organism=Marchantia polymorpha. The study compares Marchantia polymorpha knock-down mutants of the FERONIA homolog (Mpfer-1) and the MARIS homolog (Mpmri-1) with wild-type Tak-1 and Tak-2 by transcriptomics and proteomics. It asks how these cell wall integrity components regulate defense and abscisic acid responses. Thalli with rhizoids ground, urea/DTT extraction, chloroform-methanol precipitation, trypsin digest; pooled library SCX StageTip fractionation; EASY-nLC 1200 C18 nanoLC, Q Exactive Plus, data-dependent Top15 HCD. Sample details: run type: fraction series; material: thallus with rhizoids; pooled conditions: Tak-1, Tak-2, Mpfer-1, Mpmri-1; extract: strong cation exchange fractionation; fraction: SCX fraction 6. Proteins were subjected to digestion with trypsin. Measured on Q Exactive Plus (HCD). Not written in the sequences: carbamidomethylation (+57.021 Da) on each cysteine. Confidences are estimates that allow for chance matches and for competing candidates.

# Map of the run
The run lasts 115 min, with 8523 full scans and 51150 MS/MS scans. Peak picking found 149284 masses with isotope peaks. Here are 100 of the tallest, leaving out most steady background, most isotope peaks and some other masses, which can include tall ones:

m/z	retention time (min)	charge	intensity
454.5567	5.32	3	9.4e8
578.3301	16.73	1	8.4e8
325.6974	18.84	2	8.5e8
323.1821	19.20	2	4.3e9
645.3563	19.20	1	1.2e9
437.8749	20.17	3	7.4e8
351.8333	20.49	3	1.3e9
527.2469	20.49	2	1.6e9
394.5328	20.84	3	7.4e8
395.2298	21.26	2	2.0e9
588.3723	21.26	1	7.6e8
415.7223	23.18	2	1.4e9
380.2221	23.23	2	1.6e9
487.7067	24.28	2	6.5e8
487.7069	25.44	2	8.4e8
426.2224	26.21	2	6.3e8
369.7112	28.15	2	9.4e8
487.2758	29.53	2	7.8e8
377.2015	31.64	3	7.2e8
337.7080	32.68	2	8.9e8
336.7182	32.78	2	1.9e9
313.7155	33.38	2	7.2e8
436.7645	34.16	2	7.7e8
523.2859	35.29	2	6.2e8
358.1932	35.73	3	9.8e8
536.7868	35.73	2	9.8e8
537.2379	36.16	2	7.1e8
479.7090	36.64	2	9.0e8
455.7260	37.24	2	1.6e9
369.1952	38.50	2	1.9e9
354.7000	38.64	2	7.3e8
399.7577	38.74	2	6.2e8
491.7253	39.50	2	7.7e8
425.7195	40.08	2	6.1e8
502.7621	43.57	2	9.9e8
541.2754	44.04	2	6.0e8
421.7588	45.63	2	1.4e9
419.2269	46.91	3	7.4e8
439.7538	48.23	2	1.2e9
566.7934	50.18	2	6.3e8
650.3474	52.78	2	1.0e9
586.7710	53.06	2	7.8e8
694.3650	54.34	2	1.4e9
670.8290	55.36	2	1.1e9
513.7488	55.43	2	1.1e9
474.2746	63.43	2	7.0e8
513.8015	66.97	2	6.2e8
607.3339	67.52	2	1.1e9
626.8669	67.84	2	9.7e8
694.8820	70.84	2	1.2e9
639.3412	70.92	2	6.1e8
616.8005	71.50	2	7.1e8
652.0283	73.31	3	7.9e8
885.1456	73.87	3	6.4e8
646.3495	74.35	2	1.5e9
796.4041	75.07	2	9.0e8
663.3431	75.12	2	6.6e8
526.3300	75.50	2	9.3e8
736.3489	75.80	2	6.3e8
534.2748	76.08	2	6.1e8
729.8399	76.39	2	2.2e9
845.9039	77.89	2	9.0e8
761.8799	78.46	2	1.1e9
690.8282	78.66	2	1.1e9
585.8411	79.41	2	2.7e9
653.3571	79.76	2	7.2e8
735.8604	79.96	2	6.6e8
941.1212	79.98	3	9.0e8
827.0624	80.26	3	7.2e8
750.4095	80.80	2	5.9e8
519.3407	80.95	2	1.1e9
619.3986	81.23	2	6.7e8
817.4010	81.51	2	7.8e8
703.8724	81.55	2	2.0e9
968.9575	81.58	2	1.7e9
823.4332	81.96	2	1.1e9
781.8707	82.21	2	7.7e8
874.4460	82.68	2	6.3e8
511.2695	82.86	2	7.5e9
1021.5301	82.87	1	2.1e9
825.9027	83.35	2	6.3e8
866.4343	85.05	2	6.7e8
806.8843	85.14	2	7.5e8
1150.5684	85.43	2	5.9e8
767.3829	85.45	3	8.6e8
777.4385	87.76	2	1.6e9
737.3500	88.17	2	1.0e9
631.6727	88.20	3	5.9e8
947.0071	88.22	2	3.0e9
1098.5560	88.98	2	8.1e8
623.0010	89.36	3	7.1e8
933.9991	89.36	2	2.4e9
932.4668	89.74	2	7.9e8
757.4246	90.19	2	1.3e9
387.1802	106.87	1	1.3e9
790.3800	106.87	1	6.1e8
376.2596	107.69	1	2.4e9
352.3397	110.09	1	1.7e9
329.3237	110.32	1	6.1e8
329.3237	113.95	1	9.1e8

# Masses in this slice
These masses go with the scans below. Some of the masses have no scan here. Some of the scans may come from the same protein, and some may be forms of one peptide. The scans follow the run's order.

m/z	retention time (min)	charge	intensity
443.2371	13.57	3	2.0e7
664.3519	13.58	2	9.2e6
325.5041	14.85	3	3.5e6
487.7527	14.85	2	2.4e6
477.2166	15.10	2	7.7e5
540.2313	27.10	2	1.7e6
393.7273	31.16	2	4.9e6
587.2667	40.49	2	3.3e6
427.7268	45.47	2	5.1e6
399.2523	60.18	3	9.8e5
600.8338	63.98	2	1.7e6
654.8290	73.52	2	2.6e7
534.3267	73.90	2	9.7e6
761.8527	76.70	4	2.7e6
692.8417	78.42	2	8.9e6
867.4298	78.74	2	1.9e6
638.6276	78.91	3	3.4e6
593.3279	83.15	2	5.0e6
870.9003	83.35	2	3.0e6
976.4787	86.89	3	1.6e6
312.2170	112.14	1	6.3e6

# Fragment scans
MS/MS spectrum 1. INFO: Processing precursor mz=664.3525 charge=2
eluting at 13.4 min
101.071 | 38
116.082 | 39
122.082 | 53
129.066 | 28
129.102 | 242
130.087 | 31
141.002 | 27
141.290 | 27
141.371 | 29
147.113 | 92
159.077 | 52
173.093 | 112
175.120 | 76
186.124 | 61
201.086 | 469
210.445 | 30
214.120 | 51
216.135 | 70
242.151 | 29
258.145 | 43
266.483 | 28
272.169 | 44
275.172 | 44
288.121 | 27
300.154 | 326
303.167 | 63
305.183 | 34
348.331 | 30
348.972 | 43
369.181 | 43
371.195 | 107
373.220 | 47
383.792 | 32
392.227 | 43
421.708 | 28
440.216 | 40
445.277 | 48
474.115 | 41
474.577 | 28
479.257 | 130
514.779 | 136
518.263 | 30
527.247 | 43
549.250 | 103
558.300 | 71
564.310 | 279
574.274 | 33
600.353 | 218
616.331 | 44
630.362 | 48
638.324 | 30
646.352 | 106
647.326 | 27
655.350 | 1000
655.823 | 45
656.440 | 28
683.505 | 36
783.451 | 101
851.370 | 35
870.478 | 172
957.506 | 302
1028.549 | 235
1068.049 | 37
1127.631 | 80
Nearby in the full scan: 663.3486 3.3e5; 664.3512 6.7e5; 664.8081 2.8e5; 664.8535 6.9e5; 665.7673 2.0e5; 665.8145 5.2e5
Candidates, best first:
- AEVASSKPGQTPR (confidence 0.99)
From: Phosphoinositide phospholipase C (AXG93_1293s1010, A0A176WG03)
Labelled peaks:
- Q immonium, 101.071
- internal AS, 159.077
- a2, 173.093
- y1, 175.120
- b2, 201.086
- internal SK, 216.135
- internal VAS, 258.145
- y2, 272.169
- b3, 300.154
- internal SSK, 303.167
- b4, 371.195
- y3, 373.220
- y7^2, 392.227
- b5-H2O, 440.216
- y9^2, 479.257
- y10^2, 514.779
- b6-H2O, 527.247
- y5, 558.300
- y11^2, 564.310
- y6-NH3, 638.324
- y6, 655.350
- y7, 783.451
- y8, 870.478
- y9, 957.506
- y10, 1028.549
- y11, 1127.631

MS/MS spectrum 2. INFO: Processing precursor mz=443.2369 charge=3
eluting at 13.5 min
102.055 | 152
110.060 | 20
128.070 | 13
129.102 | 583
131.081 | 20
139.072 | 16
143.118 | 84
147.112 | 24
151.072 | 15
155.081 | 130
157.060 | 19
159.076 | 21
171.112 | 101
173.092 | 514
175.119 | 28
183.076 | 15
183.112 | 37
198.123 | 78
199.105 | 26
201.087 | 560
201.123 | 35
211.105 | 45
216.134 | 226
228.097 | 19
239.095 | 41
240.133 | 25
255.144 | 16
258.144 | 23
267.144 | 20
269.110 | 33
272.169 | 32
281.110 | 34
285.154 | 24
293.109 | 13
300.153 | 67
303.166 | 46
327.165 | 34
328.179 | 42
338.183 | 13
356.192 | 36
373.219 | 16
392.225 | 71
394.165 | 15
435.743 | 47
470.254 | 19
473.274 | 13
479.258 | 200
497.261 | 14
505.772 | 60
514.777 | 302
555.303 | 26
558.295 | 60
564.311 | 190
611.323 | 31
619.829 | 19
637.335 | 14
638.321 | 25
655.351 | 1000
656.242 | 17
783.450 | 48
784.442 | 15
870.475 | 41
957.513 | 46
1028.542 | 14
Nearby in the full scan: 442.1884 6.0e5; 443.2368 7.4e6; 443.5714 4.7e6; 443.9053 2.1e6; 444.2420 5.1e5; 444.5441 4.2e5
Same neutral mass as scan 1, in a different charge state and at about the same time. Recurring here: scan 1's y7, y7^2, y8, y9, y9^2, y10, y10^2 and y11^2.
Candidates, best first:
- AEVASSKPGQTPR (confidence 0.99)
From: Phosphoinositide phospholipase C (AXG93_1293s1010, A0A176WG03)
Labelled peaks:
- E immonium, 102.055
- internal AS-CO, 131.081
- internal VA-CO, 143.118
- internal PG, 155.081
- internal AS, 159.076
- internal VA, 171.112
- a2, 173.092
- y1, 175.119
- b2-H2O, 183.076
- internal SK-H2O, 198.123
- b2, 201.087
- internal SK, 216.134
- internal VAS-H2O, 240.133
- y2-NH3, 255.144
- internal VAS, 258.144
- y2, 272.169
- internal SSK-H2O, 285.154
- b3, 300.153
- internal SSK, 303.166
- internal QTP, 327.165
- y6^2, 328.179
- y3-NH3, 356.192
- y3, 373.219
- y7^2, 392.225
- y8^2, 435.743
- y9-H2O^2, 470.254
- y9^2, 479.258
- y10-H2O^2, 505.772
- y10^2, 514.777
- y11-H2O^2, 555.303
- y5, 558.295
- y11^2, 564.311
- y12-H2O^2, 619.829
- y6-H2O, 637.335
- y6-NH3, 638.321
- y6, 655.351
- y7, 783.450
- y8, 870.475
- y9, 957.513
- y10, 1028.542

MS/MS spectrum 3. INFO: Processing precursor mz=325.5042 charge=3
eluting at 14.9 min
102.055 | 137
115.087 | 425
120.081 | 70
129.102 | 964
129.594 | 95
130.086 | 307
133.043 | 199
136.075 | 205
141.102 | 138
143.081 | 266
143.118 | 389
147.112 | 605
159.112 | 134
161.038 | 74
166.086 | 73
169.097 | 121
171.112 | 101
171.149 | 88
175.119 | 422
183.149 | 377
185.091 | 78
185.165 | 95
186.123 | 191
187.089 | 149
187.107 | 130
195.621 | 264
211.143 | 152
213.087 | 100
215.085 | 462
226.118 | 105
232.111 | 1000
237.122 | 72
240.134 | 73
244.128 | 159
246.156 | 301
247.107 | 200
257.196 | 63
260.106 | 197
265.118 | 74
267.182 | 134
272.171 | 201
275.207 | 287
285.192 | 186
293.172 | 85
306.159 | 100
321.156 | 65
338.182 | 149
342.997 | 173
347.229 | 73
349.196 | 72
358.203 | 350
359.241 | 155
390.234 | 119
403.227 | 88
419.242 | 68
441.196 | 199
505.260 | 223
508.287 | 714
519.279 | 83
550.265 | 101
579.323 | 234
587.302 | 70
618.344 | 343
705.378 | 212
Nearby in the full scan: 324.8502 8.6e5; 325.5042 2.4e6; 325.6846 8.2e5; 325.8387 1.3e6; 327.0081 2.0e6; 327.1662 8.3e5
Candidates, best first:
- CVPLDDKK (confidence 0.99)
From: Phosphoinositide phospholipase C (AXG93_1293s1010, A0A176WG03)
Labelled peaks:
- y1-H2O, 129.102
- y2-NH3^2, 129.594
- y1-NH3, 130.086
- a1, 133.043
- y1, 147.112
- y3-NH3^2, 187.107
- y3^2, 195.621
- a2, 232.111
- y4-H2O^2, 244.128
- y2-H2O, 257.196
- b2, 260.106
- y2, 275.207
- y6-H2O^2, 349.196
- y6^2, 358.203
- y3, 390.234
- internal PLDD, 441.196
- y4, 505.260
- y5, 618.344

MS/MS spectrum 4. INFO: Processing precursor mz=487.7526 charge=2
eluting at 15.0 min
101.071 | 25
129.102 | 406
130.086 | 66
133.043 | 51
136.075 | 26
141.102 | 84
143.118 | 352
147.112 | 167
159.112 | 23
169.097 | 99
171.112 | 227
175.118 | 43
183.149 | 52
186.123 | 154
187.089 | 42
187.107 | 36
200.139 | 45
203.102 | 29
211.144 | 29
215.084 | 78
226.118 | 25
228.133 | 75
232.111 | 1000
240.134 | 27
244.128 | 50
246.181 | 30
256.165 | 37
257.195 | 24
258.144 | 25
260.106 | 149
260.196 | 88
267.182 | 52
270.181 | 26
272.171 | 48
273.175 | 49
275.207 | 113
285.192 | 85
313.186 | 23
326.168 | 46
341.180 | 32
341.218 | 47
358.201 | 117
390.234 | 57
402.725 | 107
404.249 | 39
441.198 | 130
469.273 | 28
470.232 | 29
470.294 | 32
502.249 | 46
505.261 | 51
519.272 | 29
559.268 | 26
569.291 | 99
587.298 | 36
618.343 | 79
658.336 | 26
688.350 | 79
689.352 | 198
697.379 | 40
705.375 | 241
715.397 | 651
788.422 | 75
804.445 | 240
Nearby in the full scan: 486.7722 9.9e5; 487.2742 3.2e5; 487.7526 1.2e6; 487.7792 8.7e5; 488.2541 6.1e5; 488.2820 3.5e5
Same neutral mass as scan 3, in a different charge state and at about the same time. The peaks in common include that scan's b2, y1, y2, y3, y4, y5 and y6^2.
Candidates, best first:
- CVPLDDKK (confidence 0.99)
From: Phosphoinositide phospholipase C (AXG93_1293s1010, A0A176WG03)
Labelled peaks:
- y1-H2O, 129.102
- y1-NH3, 130.086
- a1, 133.043
- y1, 147.112
- a2, 232.111
- y4-H2O^2, 244.128
- y2-H2O, 257.195
- b2, 260.106
- y2, 275.207
- internal PLD, 326.168
- y6^2, 358.201
- y3, 390.234
- internal PLDD, 441.198
- y4, 505.261
- internal PLDDK, 569.291
- y5, 618.343
- y6-H2O, 697.379
- y6, 715.397

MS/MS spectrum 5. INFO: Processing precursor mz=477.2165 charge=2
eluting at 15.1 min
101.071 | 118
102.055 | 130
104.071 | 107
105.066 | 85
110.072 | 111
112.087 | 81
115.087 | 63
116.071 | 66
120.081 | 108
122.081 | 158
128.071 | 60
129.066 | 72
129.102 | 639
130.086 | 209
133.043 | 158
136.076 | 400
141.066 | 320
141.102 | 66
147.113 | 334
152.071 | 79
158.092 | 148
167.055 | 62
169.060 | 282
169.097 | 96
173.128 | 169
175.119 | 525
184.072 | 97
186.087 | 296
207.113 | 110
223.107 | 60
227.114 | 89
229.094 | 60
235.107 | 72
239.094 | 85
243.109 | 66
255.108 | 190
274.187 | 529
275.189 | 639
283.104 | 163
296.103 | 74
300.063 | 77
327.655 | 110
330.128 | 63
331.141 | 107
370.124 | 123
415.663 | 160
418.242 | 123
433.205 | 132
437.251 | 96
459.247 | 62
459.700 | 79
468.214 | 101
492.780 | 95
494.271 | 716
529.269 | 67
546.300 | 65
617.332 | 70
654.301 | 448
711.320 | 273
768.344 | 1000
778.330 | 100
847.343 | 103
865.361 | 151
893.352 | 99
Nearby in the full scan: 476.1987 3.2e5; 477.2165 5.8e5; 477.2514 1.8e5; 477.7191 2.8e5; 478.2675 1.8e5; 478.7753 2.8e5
Candidates, best first:
- ANGGCGYVR (confidence 0.99)
From: Phosphoinositide phospholipase C (AXG93_1293s1010, A0A176WG03)
Labelled peaks:
- R-NH3 immonium, 112.087
- C(cam) immonium, 133.043
- Y immonium, 136.076
- a2, 158.092
- b2-NH3, 169.060
- y1, 175.119
- b2, 186.087
- internal NGG, 229.094
- b3, 243.109
- y2, 274.187
- b4-NH3, 283.104
- y5^2, 327.655
- y3, 437.251
- p-H2O^2, 468.214
- y4, 494.271
- y5, 654.301
- y6, 711.320
- y7, 768.344
- y8-NH3, 865.361

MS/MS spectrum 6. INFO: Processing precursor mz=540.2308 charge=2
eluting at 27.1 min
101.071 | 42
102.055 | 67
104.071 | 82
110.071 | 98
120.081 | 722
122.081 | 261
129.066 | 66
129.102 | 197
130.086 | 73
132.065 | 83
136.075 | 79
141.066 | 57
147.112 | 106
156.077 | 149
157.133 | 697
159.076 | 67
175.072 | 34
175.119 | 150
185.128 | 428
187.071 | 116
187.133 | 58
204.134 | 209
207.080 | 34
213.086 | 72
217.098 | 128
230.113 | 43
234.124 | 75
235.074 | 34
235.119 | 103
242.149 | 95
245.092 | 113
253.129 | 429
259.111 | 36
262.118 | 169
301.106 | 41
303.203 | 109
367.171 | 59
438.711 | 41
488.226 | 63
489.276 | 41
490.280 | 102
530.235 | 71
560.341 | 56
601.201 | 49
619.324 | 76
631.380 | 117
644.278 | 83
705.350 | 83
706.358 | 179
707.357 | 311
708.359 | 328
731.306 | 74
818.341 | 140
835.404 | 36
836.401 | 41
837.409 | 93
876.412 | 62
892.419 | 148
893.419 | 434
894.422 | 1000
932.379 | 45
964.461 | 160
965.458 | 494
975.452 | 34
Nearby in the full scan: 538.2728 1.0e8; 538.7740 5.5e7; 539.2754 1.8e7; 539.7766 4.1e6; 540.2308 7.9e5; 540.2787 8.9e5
Candidates, best first:
- FNSSNYNPH (confidence 0.99)
From: Phosphoinositide phospholipase C (AXG93_1293s1010, A0A176WG03)
Labelled peaks:
- H immonium, 110.071
- F immonium, 120.081
- Y immonium, 136.075
- y1, 156.077
- a2, 234.124
- y2-H2O, 235.119
- b2-NH3, 245.092
- y2, 253.129
- b2, 262.118
- y3, 367.171
- y4, 530.235
- y5, 644.278
- y6, 731.306
- y7, 818.341
- y8, 932.379

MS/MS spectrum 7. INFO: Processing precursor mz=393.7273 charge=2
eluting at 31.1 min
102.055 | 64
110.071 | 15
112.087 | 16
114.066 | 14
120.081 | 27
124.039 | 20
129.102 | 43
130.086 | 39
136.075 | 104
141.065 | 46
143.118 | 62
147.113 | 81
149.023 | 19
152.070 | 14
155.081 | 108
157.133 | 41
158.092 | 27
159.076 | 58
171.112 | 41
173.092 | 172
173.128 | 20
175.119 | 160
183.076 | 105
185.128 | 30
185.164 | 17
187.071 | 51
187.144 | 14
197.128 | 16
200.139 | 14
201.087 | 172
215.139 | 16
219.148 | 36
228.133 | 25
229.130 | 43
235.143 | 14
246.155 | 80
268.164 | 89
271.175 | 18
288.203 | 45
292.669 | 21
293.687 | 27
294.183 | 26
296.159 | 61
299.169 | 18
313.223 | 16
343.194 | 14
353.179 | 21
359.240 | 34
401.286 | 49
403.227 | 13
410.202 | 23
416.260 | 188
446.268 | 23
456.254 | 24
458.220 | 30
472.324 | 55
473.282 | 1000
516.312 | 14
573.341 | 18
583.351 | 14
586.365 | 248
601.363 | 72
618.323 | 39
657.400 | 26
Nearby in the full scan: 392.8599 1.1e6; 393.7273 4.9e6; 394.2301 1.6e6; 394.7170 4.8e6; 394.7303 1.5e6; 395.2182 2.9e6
Candidates, best first:
- EAIGGIAR (confidence 0.99)
From: UTP-monosaccharide-1-phosphate uridylyltransferase (AXG93_1913s1990, A0A176WJ05)
Labelled peaks:
- a1, 102.055
- R-NH3 immonium, 112.087
- internal IG-CO, 143.118
- internal AI-CO, 157.133
- y1-NH3, 158.092
- internal IG, 171.112
- a2, 173.092
- y1, 175.119
- b2-H2O, 183.076
- internal AI, 185.128
- b2, 201.087
- internal IGG, 228.133
- y2-NH3, 229.130
- y2, 246.155
- y6^2, 293.687
- b3-H2O, 296.159
- internal AIGG, 299.169
- b4-H2O, 353.179
- y3, 359.240
- b5-H2O, 410.202
- y4, 416.260
- y5-NH3, 456.254
- y5, 473.282
- y6, 586.365
- y7, 657.400

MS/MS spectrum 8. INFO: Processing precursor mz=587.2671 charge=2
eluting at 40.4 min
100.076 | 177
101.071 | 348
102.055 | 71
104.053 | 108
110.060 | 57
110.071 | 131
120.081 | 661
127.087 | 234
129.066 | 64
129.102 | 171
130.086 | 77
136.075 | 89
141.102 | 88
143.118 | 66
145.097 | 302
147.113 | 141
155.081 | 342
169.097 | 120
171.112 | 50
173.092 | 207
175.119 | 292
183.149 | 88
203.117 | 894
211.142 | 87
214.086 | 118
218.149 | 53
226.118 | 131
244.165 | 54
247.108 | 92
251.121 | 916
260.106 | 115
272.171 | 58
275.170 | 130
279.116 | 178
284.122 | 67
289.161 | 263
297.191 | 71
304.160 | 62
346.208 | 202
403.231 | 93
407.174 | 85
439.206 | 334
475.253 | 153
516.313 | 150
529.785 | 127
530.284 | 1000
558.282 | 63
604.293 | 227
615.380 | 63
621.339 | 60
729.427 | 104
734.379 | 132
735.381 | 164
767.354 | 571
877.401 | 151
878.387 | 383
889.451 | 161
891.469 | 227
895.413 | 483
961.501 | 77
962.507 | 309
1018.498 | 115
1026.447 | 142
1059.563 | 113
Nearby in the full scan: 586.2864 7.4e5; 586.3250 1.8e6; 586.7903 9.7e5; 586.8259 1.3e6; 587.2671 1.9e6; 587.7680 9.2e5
Candidates, best first:
- FMQYEEAGAK (confidence 0.99)
From: UTP-monosaccharide-1-phosphate uridylyltransferase (AXG93_1913s1990, A0A176WJ05)
Labelled peaks:
- Q immonium, 101.071
- E immonium, 102.055
- M immonium, 104.053
- F immonium, 120.081
- y1-H2O, 129.102
- y1-NH3, 130.086
- Y immonium, 136.075
- y1, 147.113
- y2, 218.149
- a2, 251.121
- y3, 275.170
- b2, 279.116
- y4, 346.208
- b3, 407.174
- y8-H2O^2, 439.206
- y5, 475.253
- y6, 604.293
- y7, 767.354
- y8-H2O, 877.401
- y8-NH3, 878.387
- y8, 895.413
- y9, 1026.447
Probable second peptide in the scan: GPECNVIVER/2 at m/z 586.79, with b2 155.081, y1 175.119, b3 284.122, y2 304.160, y3 403.231, y4 516.313, y5 615.380, y6 729.427, y7 889.451, y8 1018.498

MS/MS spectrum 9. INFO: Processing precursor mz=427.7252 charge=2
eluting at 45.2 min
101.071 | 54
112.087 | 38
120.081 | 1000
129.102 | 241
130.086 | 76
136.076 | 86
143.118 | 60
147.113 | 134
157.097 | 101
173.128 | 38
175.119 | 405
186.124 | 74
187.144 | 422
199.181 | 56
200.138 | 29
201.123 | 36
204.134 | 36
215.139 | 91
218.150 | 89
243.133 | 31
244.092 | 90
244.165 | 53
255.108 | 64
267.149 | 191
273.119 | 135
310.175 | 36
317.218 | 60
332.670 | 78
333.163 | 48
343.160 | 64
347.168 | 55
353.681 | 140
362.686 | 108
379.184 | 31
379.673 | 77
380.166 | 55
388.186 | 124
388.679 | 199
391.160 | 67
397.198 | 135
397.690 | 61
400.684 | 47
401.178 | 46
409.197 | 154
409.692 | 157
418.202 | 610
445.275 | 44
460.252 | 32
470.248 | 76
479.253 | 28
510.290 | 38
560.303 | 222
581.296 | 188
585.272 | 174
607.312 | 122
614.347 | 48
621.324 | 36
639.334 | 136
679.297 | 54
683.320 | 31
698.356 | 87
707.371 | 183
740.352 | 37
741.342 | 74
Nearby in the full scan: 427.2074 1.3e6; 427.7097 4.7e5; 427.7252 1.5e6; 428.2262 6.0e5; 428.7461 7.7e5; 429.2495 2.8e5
Candidates, best first:
- FFDQVAK (confidence 0.99)
From: UTP-monosaccharide-1-phosphate uridylyltransferase (AXG93_1913s1990, A0A176WJ05)
Labelled peaks:
- Q immonium, 101.071
- F immonium, 120.081
- y1-H2O, 129.102
- y1-NH3, 130.086
- y1, 147.113
- y2-H2O, 200.138
- y2-NH3, 201.123
- y2, 218.150
- a2, 267.149
- y3, 317.218
- internal DQV, 343.160
- internal FDQ, 391.160
- y4, 445.275
- y5, 560.303
- y6, 707.371

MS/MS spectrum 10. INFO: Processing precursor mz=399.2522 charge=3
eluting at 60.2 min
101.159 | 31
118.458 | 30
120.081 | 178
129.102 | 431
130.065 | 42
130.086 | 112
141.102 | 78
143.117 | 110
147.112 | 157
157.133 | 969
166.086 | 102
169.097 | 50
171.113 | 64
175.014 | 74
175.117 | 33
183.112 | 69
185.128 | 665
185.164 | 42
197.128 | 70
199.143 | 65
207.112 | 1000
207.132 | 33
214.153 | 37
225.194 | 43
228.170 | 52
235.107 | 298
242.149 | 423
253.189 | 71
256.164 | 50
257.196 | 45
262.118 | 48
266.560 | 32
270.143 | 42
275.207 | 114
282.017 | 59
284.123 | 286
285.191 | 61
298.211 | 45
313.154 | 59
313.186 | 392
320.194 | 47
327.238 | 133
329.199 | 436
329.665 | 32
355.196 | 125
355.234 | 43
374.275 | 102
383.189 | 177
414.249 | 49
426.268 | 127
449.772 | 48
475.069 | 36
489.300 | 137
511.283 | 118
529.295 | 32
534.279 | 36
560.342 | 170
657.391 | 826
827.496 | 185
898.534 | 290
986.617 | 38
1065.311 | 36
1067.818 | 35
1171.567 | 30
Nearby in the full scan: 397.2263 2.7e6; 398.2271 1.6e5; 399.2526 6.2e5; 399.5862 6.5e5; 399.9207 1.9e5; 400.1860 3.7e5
Candidates, best first:
- IAIAGLPADVKK (confidence 0.99)
From: Phosphoinositide phospholipase C (AXG93_1293s1010, A0A176WG03)
Labelled peaks:
- y1-H2O, 129.102
- y1-NH3, 130.086
- internal PA-CO, 141.102
- internal GL-CO, 143.117
- y1, 147.112
- a2, 157.133
- internal PA, 169.097
- internal GL, 171.113
- b2, 185.128
- internal VK, 228.170
- internal IAG, 242.149
- internal AIA, 256.164
- y2-H2O, 257.196
- y2, 275.207
- internal PAD, 284.123
- b3, 298.211
- internal AIAG, 313.186
- y6-H2O^2, 320.194
- y6^2, 329.199
- internal IAGL, 355.234
- y3, 374.275
- internal PADV, 383.189
- y8^2, 414.249
- b5, 426.268
- y9^2, 449.772
- y4, 489.300
- internal PADVK, 511.283
- y5, 560.342
- y6, 657.391
- y8, 827.496
- y9, 898.534

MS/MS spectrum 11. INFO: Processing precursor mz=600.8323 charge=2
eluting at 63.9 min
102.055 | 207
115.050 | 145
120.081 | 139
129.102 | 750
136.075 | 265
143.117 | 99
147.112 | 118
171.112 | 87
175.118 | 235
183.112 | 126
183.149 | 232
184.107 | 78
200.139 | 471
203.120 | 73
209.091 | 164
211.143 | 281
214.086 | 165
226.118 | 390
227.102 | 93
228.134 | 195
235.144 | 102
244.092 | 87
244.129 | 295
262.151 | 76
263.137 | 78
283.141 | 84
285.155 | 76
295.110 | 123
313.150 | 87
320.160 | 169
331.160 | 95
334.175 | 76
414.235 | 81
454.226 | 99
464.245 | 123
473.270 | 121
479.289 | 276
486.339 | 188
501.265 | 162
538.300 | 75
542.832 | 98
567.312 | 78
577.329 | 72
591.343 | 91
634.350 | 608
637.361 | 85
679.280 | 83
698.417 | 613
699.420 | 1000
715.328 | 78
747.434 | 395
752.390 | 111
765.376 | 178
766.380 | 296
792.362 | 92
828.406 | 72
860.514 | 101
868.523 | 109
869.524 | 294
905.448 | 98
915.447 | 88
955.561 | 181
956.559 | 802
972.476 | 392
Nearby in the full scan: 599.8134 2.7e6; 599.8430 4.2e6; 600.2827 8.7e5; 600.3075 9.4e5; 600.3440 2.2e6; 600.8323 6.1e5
Candidates, best first:
- GGEPLIGITSTR (confidence 0.99)
From: Complex 1 LYR protein domain-containing protein (AXG93_4804s1140, A0A176VM34)
Labelled peaks:
- E immonium, 102.055
- b2, 115.050
- y1, 175.118
- b3, 244.092
- b5, 454.226
- y4, 464.245
- y9^2, 479.289
- b6, 567.312
- y5, 577.329
- y6, 634.350
- y7, 747.434
- y8, 860.514
Probable second peptide in the scan: NLGYDVTYVR/2 at m/z 600.31, with b2 228.134, b3 285.155, y4 538.300, y5 637.361, y6 752.390, y8 972.476

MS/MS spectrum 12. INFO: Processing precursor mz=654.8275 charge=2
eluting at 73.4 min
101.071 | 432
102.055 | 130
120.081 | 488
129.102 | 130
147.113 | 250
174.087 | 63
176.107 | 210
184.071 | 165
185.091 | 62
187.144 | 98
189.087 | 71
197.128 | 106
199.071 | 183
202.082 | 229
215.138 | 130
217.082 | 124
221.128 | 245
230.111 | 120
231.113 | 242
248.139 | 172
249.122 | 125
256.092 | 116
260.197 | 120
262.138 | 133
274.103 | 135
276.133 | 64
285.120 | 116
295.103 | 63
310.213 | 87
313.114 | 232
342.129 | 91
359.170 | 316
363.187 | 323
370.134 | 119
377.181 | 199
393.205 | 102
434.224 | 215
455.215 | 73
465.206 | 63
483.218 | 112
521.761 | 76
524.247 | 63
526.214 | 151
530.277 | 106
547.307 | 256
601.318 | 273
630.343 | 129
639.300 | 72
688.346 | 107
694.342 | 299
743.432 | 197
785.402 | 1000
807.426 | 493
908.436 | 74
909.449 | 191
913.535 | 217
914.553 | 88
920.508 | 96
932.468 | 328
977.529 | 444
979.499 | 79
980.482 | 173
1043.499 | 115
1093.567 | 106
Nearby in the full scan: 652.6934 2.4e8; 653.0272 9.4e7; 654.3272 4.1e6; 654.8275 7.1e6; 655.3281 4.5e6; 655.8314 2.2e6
Candidates, best first:
- FTQFPSPEDIK (confidence 0.99)
From: Phosphoinositide phospholipase C (AXG93_1293s1010, A0A176WG03)
Labelled peaks:
- Q immonium, 101.071
- E immonium, 102.055
- F immonium, 120.081
- y1-H2O, 129.102
- y1, 147.113
- a2, 221.128
- b2-H2O, 231.113
- b2, 249.122
- y2, 260.197
- internal PED, 342.129
- b3-H2O, 359.170
- b3, 377.181
- y7^2, 393.205
- internal PEDI, 455.215
- y9-H2O^2, 521.761
- b4, 524.247
- internal PSPED, 526.214
- y5, 601.318
- internal PSPEDI, 639.300
- y6, 688.346
- y7, 785.402
- y8, 932.468
- y9-NH3, 1043.499

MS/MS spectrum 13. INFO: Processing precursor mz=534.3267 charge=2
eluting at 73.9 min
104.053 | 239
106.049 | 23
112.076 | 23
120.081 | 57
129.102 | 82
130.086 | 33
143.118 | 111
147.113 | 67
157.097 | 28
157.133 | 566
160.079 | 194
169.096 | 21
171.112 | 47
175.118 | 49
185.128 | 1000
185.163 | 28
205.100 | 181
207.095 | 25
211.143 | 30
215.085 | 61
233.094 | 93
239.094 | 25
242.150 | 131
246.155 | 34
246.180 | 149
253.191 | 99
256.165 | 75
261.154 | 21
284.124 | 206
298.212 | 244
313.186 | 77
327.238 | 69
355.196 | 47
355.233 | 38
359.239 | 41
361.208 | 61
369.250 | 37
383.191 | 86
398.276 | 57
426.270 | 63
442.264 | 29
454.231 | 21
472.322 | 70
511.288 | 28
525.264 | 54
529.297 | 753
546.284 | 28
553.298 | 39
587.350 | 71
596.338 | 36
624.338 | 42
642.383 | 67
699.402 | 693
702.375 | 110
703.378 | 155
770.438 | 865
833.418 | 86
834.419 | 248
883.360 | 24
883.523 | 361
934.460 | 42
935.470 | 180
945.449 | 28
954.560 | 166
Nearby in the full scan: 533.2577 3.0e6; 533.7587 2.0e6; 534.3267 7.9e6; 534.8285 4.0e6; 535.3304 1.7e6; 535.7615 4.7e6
Against scan 10, the neutral mass is about 128.10 Da lighter. The peaks in common include that scan's b2, b3, b5 and y1. Shifted by that mass: scan 10's y3 to 246.180 (y2 here), y4 to 361.208 (y3 here), y6 to 529.297 (y5 here), y8 to 699.402 (y7 here), y9 to 770.438 (y8 here).
Candidates, best first:
- IAIAGLPADVK (confidence 0.99)
From: Phosphoinositide phospholipase C (AXG93_1293s1010, A0A176WG03)
Labelled peaks:
- y1-H2O, 129.102
- y1-NH3, 130.086
- internal GL-CO, 143.118
- y1, 147.113
- a2, 157.133
- internal PA, 169.096
- internal GL, 171.112
- b2, 185.128
- internal LP, 211.143
- internal IAG, 242.150
- y2, 246.180
- internal AIA, 256.165
- internal PAD, 284.124
- b3, 298.212
- internal AIAG, 313.186
- internal IAGL, 355.233
- y3, 361.208
- b4, 369.250
- internal PADV, 383.191
- a5, 398.276
- b5, 426.270
- y9^2, 442.264
- y5-H2O, 511.288
- y5, 529.297
- y6, 642.383
- y7, 699.402
- y8, 770.438
- y9, 883.523
- y10, 954.560

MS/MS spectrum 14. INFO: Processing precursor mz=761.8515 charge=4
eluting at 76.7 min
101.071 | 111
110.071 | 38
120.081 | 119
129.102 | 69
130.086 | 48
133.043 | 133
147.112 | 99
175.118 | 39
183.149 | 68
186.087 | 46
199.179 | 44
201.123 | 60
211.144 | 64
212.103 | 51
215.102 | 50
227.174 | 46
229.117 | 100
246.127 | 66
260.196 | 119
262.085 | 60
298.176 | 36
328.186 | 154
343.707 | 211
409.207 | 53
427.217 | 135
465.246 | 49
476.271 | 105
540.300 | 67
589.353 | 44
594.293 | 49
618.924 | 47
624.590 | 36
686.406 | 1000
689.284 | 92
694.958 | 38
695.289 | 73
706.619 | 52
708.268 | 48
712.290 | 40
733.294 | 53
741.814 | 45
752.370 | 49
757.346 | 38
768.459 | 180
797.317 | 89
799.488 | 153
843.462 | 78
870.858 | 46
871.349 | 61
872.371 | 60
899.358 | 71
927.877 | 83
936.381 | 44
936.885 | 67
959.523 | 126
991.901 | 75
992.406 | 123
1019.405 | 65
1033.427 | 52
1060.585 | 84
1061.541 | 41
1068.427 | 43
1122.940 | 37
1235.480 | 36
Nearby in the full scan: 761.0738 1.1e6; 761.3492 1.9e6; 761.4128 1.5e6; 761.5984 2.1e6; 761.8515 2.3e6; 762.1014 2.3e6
Candidates, best first:
- VEVHEYDM[+15.9949]TDKDDFGGQTCIPLSEIK at M+2 (confidence 0.99)
From: Phosphoinositide phospholipase C (AXG93_1293s1010, A0A176WG03)
Labelled peaks:
- Q immonium, 101.071
- H immonium, 110.071
- F immonium, 120.081
- y1-H2O, 129.102
- y1-NH3, 130.086
- C(cam) immonium, 133.043
- y1, 147.112
- internal IP-CO, 183.149
- internal GQ, 186.087
- a2, 201.123
- internal IP, 211.144
- b2, 229.117
- y2, 260.196
- internal TC, 262.085
- internal PLS, 298.176
- b3, 328.186
- y6^2, 343.707
- internal PLSE, 427.217
- b4, 465.246
- y4, 476.271
- internal PLSEI, 540.300
- y5, 589.353
- b5, 594.293
- b16^3, 618.924
- y6, 686.406
- b18^3, 695.289
- b6, 757.346
- b13^2, 797.317
- y7, 799.488
- b14^2, 870.858
- b7, 872.371
- b15^2, 899.358
- b16^2, 927.877
- y8, 959.523
- b17^2, 991.901
- b17^2 iso1, 992.406
- b8, 1019.405
- b18-H2O^2, 1033.427
- y9, 1060.585
- b10, 1235.480

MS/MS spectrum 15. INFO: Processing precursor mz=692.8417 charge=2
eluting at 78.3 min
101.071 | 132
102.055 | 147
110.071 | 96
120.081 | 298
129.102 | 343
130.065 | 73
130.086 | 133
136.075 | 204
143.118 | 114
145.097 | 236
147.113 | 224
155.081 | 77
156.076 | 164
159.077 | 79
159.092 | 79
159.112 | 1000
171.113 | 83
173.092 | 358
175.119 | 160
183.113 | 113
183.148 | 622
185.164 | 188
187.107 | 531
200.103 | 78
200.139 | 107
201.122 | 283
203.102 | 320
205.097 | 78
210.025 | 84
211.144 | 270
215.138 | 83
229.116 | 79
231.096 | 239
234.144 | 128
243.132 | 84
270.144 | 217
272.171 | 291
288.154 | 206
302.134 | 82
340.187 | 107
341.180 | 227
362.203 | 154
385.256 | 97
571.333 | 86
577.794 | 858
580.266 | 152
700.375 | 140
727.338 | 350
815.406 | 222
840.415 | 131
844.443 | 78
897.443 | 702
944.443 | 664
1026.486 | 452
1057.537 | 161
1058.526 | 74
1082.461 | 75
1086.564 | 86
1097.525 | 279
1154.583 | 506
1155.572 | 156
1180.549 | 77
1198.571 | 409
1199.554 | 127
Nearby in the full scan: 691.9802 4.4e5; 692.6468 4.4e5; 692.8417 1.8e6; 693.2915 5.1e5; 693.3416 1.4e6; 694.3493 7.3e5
Candidates, best first:
- TEPIEDEWIPR (confidence 0.99)
From: Phosphoinositide phospholipase C (AXG93_1293s1010, A0A176WG03)
Labelled peaks:
- E immonium, 102.055
- W immonium, 159.092
- y1, 175.119
- a2, 203.102
- b2, 231.096
- y2, 272.171
- internal EPI, 340.187
- y3, 385.256
- y4, 571.333
- y9^2, 577.794
- y5, 700.375
- y6, 815.406
- y7, 944.443
- y8, 1057.537
- y9, 1154.583

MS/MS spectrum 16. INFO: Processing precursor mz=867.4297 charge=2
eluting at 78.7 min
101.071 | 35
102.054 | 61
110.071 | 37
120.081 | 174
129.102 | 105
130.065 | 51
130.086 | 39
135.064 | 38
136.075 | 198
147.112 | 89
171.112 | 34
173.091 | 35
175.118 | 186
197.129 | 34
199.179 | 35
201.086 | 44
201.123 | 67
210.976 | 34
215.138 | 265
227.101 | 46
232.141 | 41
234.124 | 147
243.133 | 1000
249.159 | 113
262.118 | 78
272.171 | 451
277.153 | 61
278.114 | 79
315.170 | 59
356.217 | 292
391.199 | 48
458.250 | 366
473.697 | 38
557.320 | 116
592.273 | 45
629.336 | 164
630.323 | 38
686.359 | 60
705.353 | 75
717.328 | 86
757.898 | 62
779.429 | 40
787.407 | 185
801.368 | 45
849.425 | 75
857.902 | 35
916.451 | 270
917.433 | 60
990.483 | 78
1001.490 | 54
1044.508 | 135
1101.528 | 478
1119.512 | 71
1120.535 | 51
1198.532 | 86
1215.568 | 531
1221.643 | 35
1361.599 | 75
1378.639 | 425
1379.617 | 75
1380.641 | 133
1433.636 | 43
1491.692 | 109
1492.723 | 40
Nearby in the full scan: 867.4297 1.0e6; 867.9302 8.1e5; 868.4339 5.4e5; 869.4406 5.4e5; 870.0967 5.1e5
Candidates, best first:
- IEIYNGQETEVWPR (confidence 0.99)
From: UTP-monosaccharide-1-phosphate uridylyltransferase (AXG93_1913s1990, A0A176WJ05)
Labelled peaks:
- Q immonium, 101.071
- E immonium, 102.054
- Y immonium, 136.075
- y1, 175.118
- a2, 215.138
- b2, 243.133
- internal IY-CO, 249.159
- y2, 272.171
- internal IY, 277.153
- internal YN, 278.114
- b3, 356.217
- internal IYN, 391.199
- y3, 458.250
- y4, 557.320
- y5, 686.359
- y6, 787.407
- b7-NH3, 801.368
- y7, 916.451
- y8, 1044.508
- y9, 1101.528
- y10, 1215.568
- y11-NH3, 1361.599
- y11, 1378.639

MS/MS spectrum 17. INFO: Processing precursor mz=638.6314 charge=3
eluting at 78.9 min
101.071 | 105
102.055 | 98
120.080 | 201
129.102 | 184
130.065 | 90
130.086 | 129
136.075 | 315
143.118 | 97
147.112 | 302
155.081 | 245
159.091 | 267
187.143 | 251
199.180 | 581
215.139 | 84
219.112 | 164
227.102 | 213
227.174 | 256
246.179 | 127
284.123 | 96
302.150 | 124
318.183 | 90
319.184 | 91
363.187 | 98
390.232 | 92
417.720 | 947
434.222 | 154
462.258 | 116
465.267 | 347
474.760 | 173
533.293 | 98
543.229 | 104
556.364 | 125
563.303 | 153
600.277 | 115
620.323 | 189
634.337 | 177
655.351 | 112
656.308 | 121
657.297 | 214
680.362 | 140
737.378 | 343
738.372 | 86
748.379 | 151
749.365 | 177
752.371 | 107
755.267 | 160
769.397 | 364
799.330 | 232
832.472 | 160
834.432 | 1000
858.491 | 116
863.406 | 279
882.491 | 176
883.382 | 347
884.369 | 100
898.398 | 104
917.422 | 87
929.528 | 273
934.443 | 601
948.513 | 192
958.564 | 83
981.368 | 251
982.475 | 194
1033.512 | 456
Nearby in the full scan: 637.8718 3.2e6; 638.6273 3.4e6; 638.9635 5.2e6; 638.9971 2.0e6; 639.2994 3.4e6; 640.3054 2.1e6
Candidates, best first:
- KS[+79.9663]SEWGPEVPGFVASEK (confidence 0.45)
- KSS[+79.9663]EWGPEVPGFVASEK (confidence 0.40)
- anything else (confidence 0.15)
Positional isomers that this scan does not fully resolve.
From: Phosphoinositide phospholipase C (AXG93_1293s1010, A0A176WG03)
Labelled peaks (best match):
- E immonium, 102.055
- F immonium, 120.080
- y1-H2O, 129.102
- y1-NH3, 130.086
- y1, 147.112
- W immonium, 159.091
- internal GPE, 284.123
- internal PGF, 302.150
- y3, 363.187
- y8^2, 417.720
- y4, 434.222
- y5, 533.293
- b5-H3PO4, 600.277
- b6-H3PO4, 657.297
- y6, 680.362
- y7, 737.378
- b6, 755.267
- y8, 834.432
- b8-H3PO4, 883.382
- b8, 981.368

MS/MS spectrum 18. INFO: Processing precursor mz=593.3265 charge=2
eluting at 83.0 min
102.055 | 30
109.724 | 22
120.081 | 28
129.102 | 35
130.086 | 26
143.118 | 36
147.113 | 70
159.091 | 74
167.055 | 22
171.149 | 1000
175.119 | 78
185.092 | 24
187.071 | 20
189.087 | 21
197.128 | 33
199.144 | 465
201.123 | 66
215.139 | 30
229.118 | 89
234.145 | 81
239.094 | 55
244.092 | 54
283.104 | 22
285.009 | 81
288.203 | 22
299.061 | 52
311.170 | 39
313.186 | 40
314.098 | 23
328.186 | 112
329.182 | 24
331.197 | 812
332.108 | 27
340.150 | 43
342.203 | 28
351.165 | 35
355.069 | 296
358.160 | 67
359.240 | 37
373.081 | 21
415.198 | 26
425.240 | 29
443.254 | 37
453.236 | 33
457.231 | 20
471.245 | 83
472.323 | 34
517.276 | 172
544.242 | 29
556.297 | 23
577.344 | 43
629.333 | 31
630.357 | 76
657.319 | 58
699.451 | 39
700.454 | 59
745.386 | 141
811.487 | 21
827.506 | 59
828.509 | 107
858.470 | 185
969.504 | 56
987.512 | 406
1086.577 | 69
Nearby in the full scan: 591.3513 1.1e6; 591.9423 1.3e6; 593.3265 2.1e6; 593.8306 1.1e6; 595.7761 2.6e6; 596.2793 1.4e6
Candidates, best first:
- VVELDLWPSK (confidence 0.90)
From: Phosphoinositide phospholipase C (AXG93_1293s1010, A0A176WG03)
Labelled peaks:
- E immonium, 102.055
- y1-H2O, 129.102
- y1-NH3, 130.086
- y1, 147.113
- W immonium, 159.091
- a2, 171.149
- internal PS, 185.092
- b2, 199.144
- internal VE-CO, 201.123
- internal VE, 229.118
- y2, 234.145
- y3-H2O, 313.186
- b3, 328.186
- y3, 331.197
- internal ELD-H2O, 340.150
- internal VEL, 342.203
- internal ELD, 358.160
- internal DLW, 415.198
- internal VELD, 457.231
- internal ELDL, 471.245
- y4, 517.276
- b5, 556.297
- y5, 630.357
- y6, 745.386
- y7, 858.470
- y8-H2O, 969.504
- y8, 987.512
- y9, 1086.577

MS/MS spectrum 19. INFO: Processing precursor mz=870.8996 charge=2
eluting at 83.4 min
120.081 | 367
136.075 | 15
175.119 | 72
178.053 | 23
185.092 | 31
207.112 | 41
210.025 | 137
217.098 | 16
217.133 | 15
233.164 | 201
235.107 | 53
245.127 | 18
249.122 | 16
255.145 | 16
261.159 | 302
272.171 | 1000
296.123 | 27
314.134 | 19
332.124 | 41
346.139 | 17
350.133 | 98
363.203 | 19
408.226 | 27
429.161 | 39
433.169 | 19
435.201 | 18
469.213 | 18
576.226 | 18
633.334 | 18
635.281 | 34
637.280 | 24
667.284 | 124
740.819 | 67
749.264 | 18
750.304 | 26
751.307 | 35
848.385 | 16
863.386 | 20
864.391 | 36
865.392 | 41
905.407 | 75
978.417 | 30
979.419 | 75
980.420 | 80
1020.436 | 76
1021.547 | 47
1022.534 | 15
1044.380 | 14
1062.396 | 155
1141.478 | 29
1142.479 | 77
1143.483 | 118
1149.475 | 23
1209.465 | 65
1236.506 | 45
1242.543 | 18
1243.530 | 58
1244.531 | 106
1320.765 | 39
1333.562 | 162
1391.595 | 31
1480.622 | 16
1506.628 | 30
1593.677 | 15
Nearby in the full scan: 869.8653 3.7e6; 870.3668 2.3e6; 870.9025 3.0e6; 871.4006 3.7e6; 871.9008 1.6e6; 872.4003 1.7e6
Candidates, best first:
- FLFPSEN[+0.9840]GGQEFDPR (confidence 0.99)
From: Phosphoinositide phospholipase C (AXG93_1293s1010, A0A176WG03)
Labelled peaks:
- F immonium, 120.081
- y1, 175.119
- internal PS, 185.092
- internal FP-CO, 217.133
- a2, 233.164
- internal FP, 245.127
- y2-NH3, 255.145
- b2, 261.159
- y2, 272.171
- internal PSE-H2O, 296.123
- internal PSE, 314.134
- b3, 408.226
- internal PSEN[+0.9840], 429.161
- y12^2, 667.284
- y13^2, 740.819
- y7, 848.385
- y8, 905.407
- y9, 1020.436
- y10, 1149.475
- y11, 1236.506
- y12, 1333.562
- y13, 1480.622

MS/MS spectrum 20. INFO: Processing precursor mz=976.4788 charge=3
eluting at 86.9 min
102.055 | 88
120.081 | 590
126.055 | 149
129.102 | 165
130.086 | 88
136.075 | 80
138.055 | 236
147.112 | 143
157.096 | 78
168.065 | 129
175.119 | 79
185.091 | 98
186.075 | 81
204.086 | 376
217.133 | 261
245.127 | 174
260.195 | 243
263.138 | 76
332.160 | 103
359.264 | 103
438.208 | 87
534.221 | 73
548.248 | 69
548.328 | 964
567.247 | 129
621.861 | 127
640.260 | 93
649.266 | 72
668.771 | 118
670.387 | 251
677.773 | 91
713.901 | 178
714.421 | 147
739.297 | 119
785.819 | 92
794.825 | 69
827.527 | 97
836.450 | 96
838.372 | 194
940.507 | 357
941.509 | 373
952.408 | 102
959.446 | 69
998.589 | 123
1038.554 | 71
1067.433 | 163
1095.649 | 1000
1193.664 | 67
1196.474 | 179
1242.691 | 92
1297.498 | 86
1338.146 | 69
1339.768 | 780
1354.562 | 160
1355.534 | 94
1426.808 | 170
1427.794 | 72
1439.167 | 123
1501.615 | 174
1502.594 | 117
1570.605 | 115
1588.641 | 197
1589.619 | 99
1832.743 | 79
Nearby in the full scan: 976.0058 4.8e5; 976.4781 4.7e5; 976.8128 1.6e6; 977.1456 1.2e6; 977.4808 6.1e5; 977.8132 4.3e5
Candidates, best first:
- ATGHAEGDVNDETGFSPFPGNINQLVLK (confidence 0.99)
From: UTP-monosaccharide-1-phosphate uridylyltransferase (AXG93_1913s1990, A0A176WJ05)
Labelled peaks:
- E immonium, 102.055
- F immonium, 120.081
- y1-H2O, 129.102
- y1-NH3, 130.086
- y1, 147.112
- internal SP-CO, 157.096
- internal SP, 185.091
- internal PF-CO, 217.133
- internal PF, 245.127
- y2, 260.195
- internal FSP, 332.160
- y3, 359.264
- b5, 438.208
- b11^2, 534.221
- y10^2, 548.328
- b6, 567.247
- y11^2, 621.861
- b13-H2O^2, 640.260
- b13^2, 649.266
- b14-H2O^2, 668.771
- y12^2, 670.387
- b14^2, 677.773
- y13^2, 713.901
- b8, 739.297
- b16-H2O^2, 785.819
- b16^2, 794.825
- y7, 827.527
- b9, 838.372
- b10, 952.408
- y9, 998.589
- b11, 1067.433
- y10, 1095.649
- b12, 1196.474
- y12, 1339.768
- y13, 1426.808
- b15, 1501.615
- b16, 1588.641

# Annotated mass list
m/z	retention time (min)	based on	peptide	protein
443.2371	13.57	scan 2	AEVASSKPGQTPR	Phosphoinositide phospholipase C (A0A176WG03)
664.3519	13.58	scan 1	AEVASSKPGQTPR	Phosphoinositide phospholipase C (A0A176WG03)
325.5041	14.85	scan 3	CVPLDDKK	Phosphoinositide phospholipase C (A0A176WG03)
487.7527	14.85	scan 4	CVPLDDKK	Phosphoinositide phospholipase C (A0A176WG03)
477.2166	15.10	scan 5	ANGGCGYVR	Phosphoinositide phospholipase C (A0A176WG03)
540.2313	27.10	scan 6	FNSSNYNPH	Phosphoinositide phospholipase C (A0A176WG03)
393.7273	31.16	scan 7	EAIGGIAR	UTP-monosaccharide-1-phosphate uridylyltransferase (A0A176WJ05)
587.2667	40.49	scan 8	FMQYEEAGAK	UTP-monosaccharide-1-phosphate uridylyltransferase (A0A176WJ05)
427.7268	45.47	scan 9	FFDQVAK	UTP-monosaccharide-1-phosphate uridylyltransferase (A0A176WJ05)
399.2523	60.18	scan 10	IAIAGLPADVKK	Phosphoinositide phospholipase C (A0A176WG03)
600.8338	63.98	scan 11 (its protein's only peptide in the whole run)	GGEPLIGITSTR	Complex 1 LYR protein domain-containing protein (A0A176VM34) (rests on one peptide)
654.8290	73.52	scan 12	FTQFPSPEDIK	Phosphoinositide phospholipase C (A0A176WG03)
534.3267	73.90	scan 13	IAIAGLPADVK	Phosphoinositide phospholipase C (A0A176WG03)
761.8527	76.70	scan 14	VEVHEYDM[+15.9949]TDKDDFGGQTCIPLSEIK at M+2	Phosphoinositide phospholipase C (A0A176WG03)
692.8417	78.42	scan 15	TEPIEDEWIPR	Phosphoinositide phospholipase C (A0A176WG03)
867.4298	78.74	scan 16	IEIYNGQETEVWPR	UTP-monosaccharide-1-phosphate uridylyltransferase (A0A176WJ05)
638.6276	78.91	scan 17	KS[+79.9663]SEWGPEVPGFVASEK (site uncertain)	Phosphoinositide phospholipase C (A0A176WG03)
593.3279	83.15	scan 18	VVELDLWPSK	Phosphoinositide phospholipase C (A0A176WG03)
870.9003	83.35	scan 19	FLFPSEN[+0.9840]GGQEFDPR	Phosphoinositide phospholipase C (A0A176WG03)
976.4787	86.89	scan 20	ATGHAEGDVNDETGFSPFPGNINQLVLK	UTP-monosaccharide-1-phosphate uridylyltransferase (A0A176WJ05)
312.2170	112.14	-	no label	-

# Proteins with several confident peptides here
- Scans 1, 2, 3, 4, 5, 6, 10, 12, 13, 14, 15, 17, 18 and 19: 12 peptides of Phosphoinositide phospholipase C (AXG93_1293s1010, A0A176WG03). These scans cover residues 159-168, 246-256, 287-299, 307-323, 427-435, 493-501, 505-519, 559-570, 573-583, 602-627 and 632-639 of its 661 residues.
- Scans 7, 8, 9, 16 and 20: 5 peptides of UTP-monosaccharide-1-phosphate uridylyltransferase (AXG93_1913s1990, A0A176WJ05). These scans cover residues 59-65, 115-124, 316-323, 347-374 and 488-501 of its 617 residues.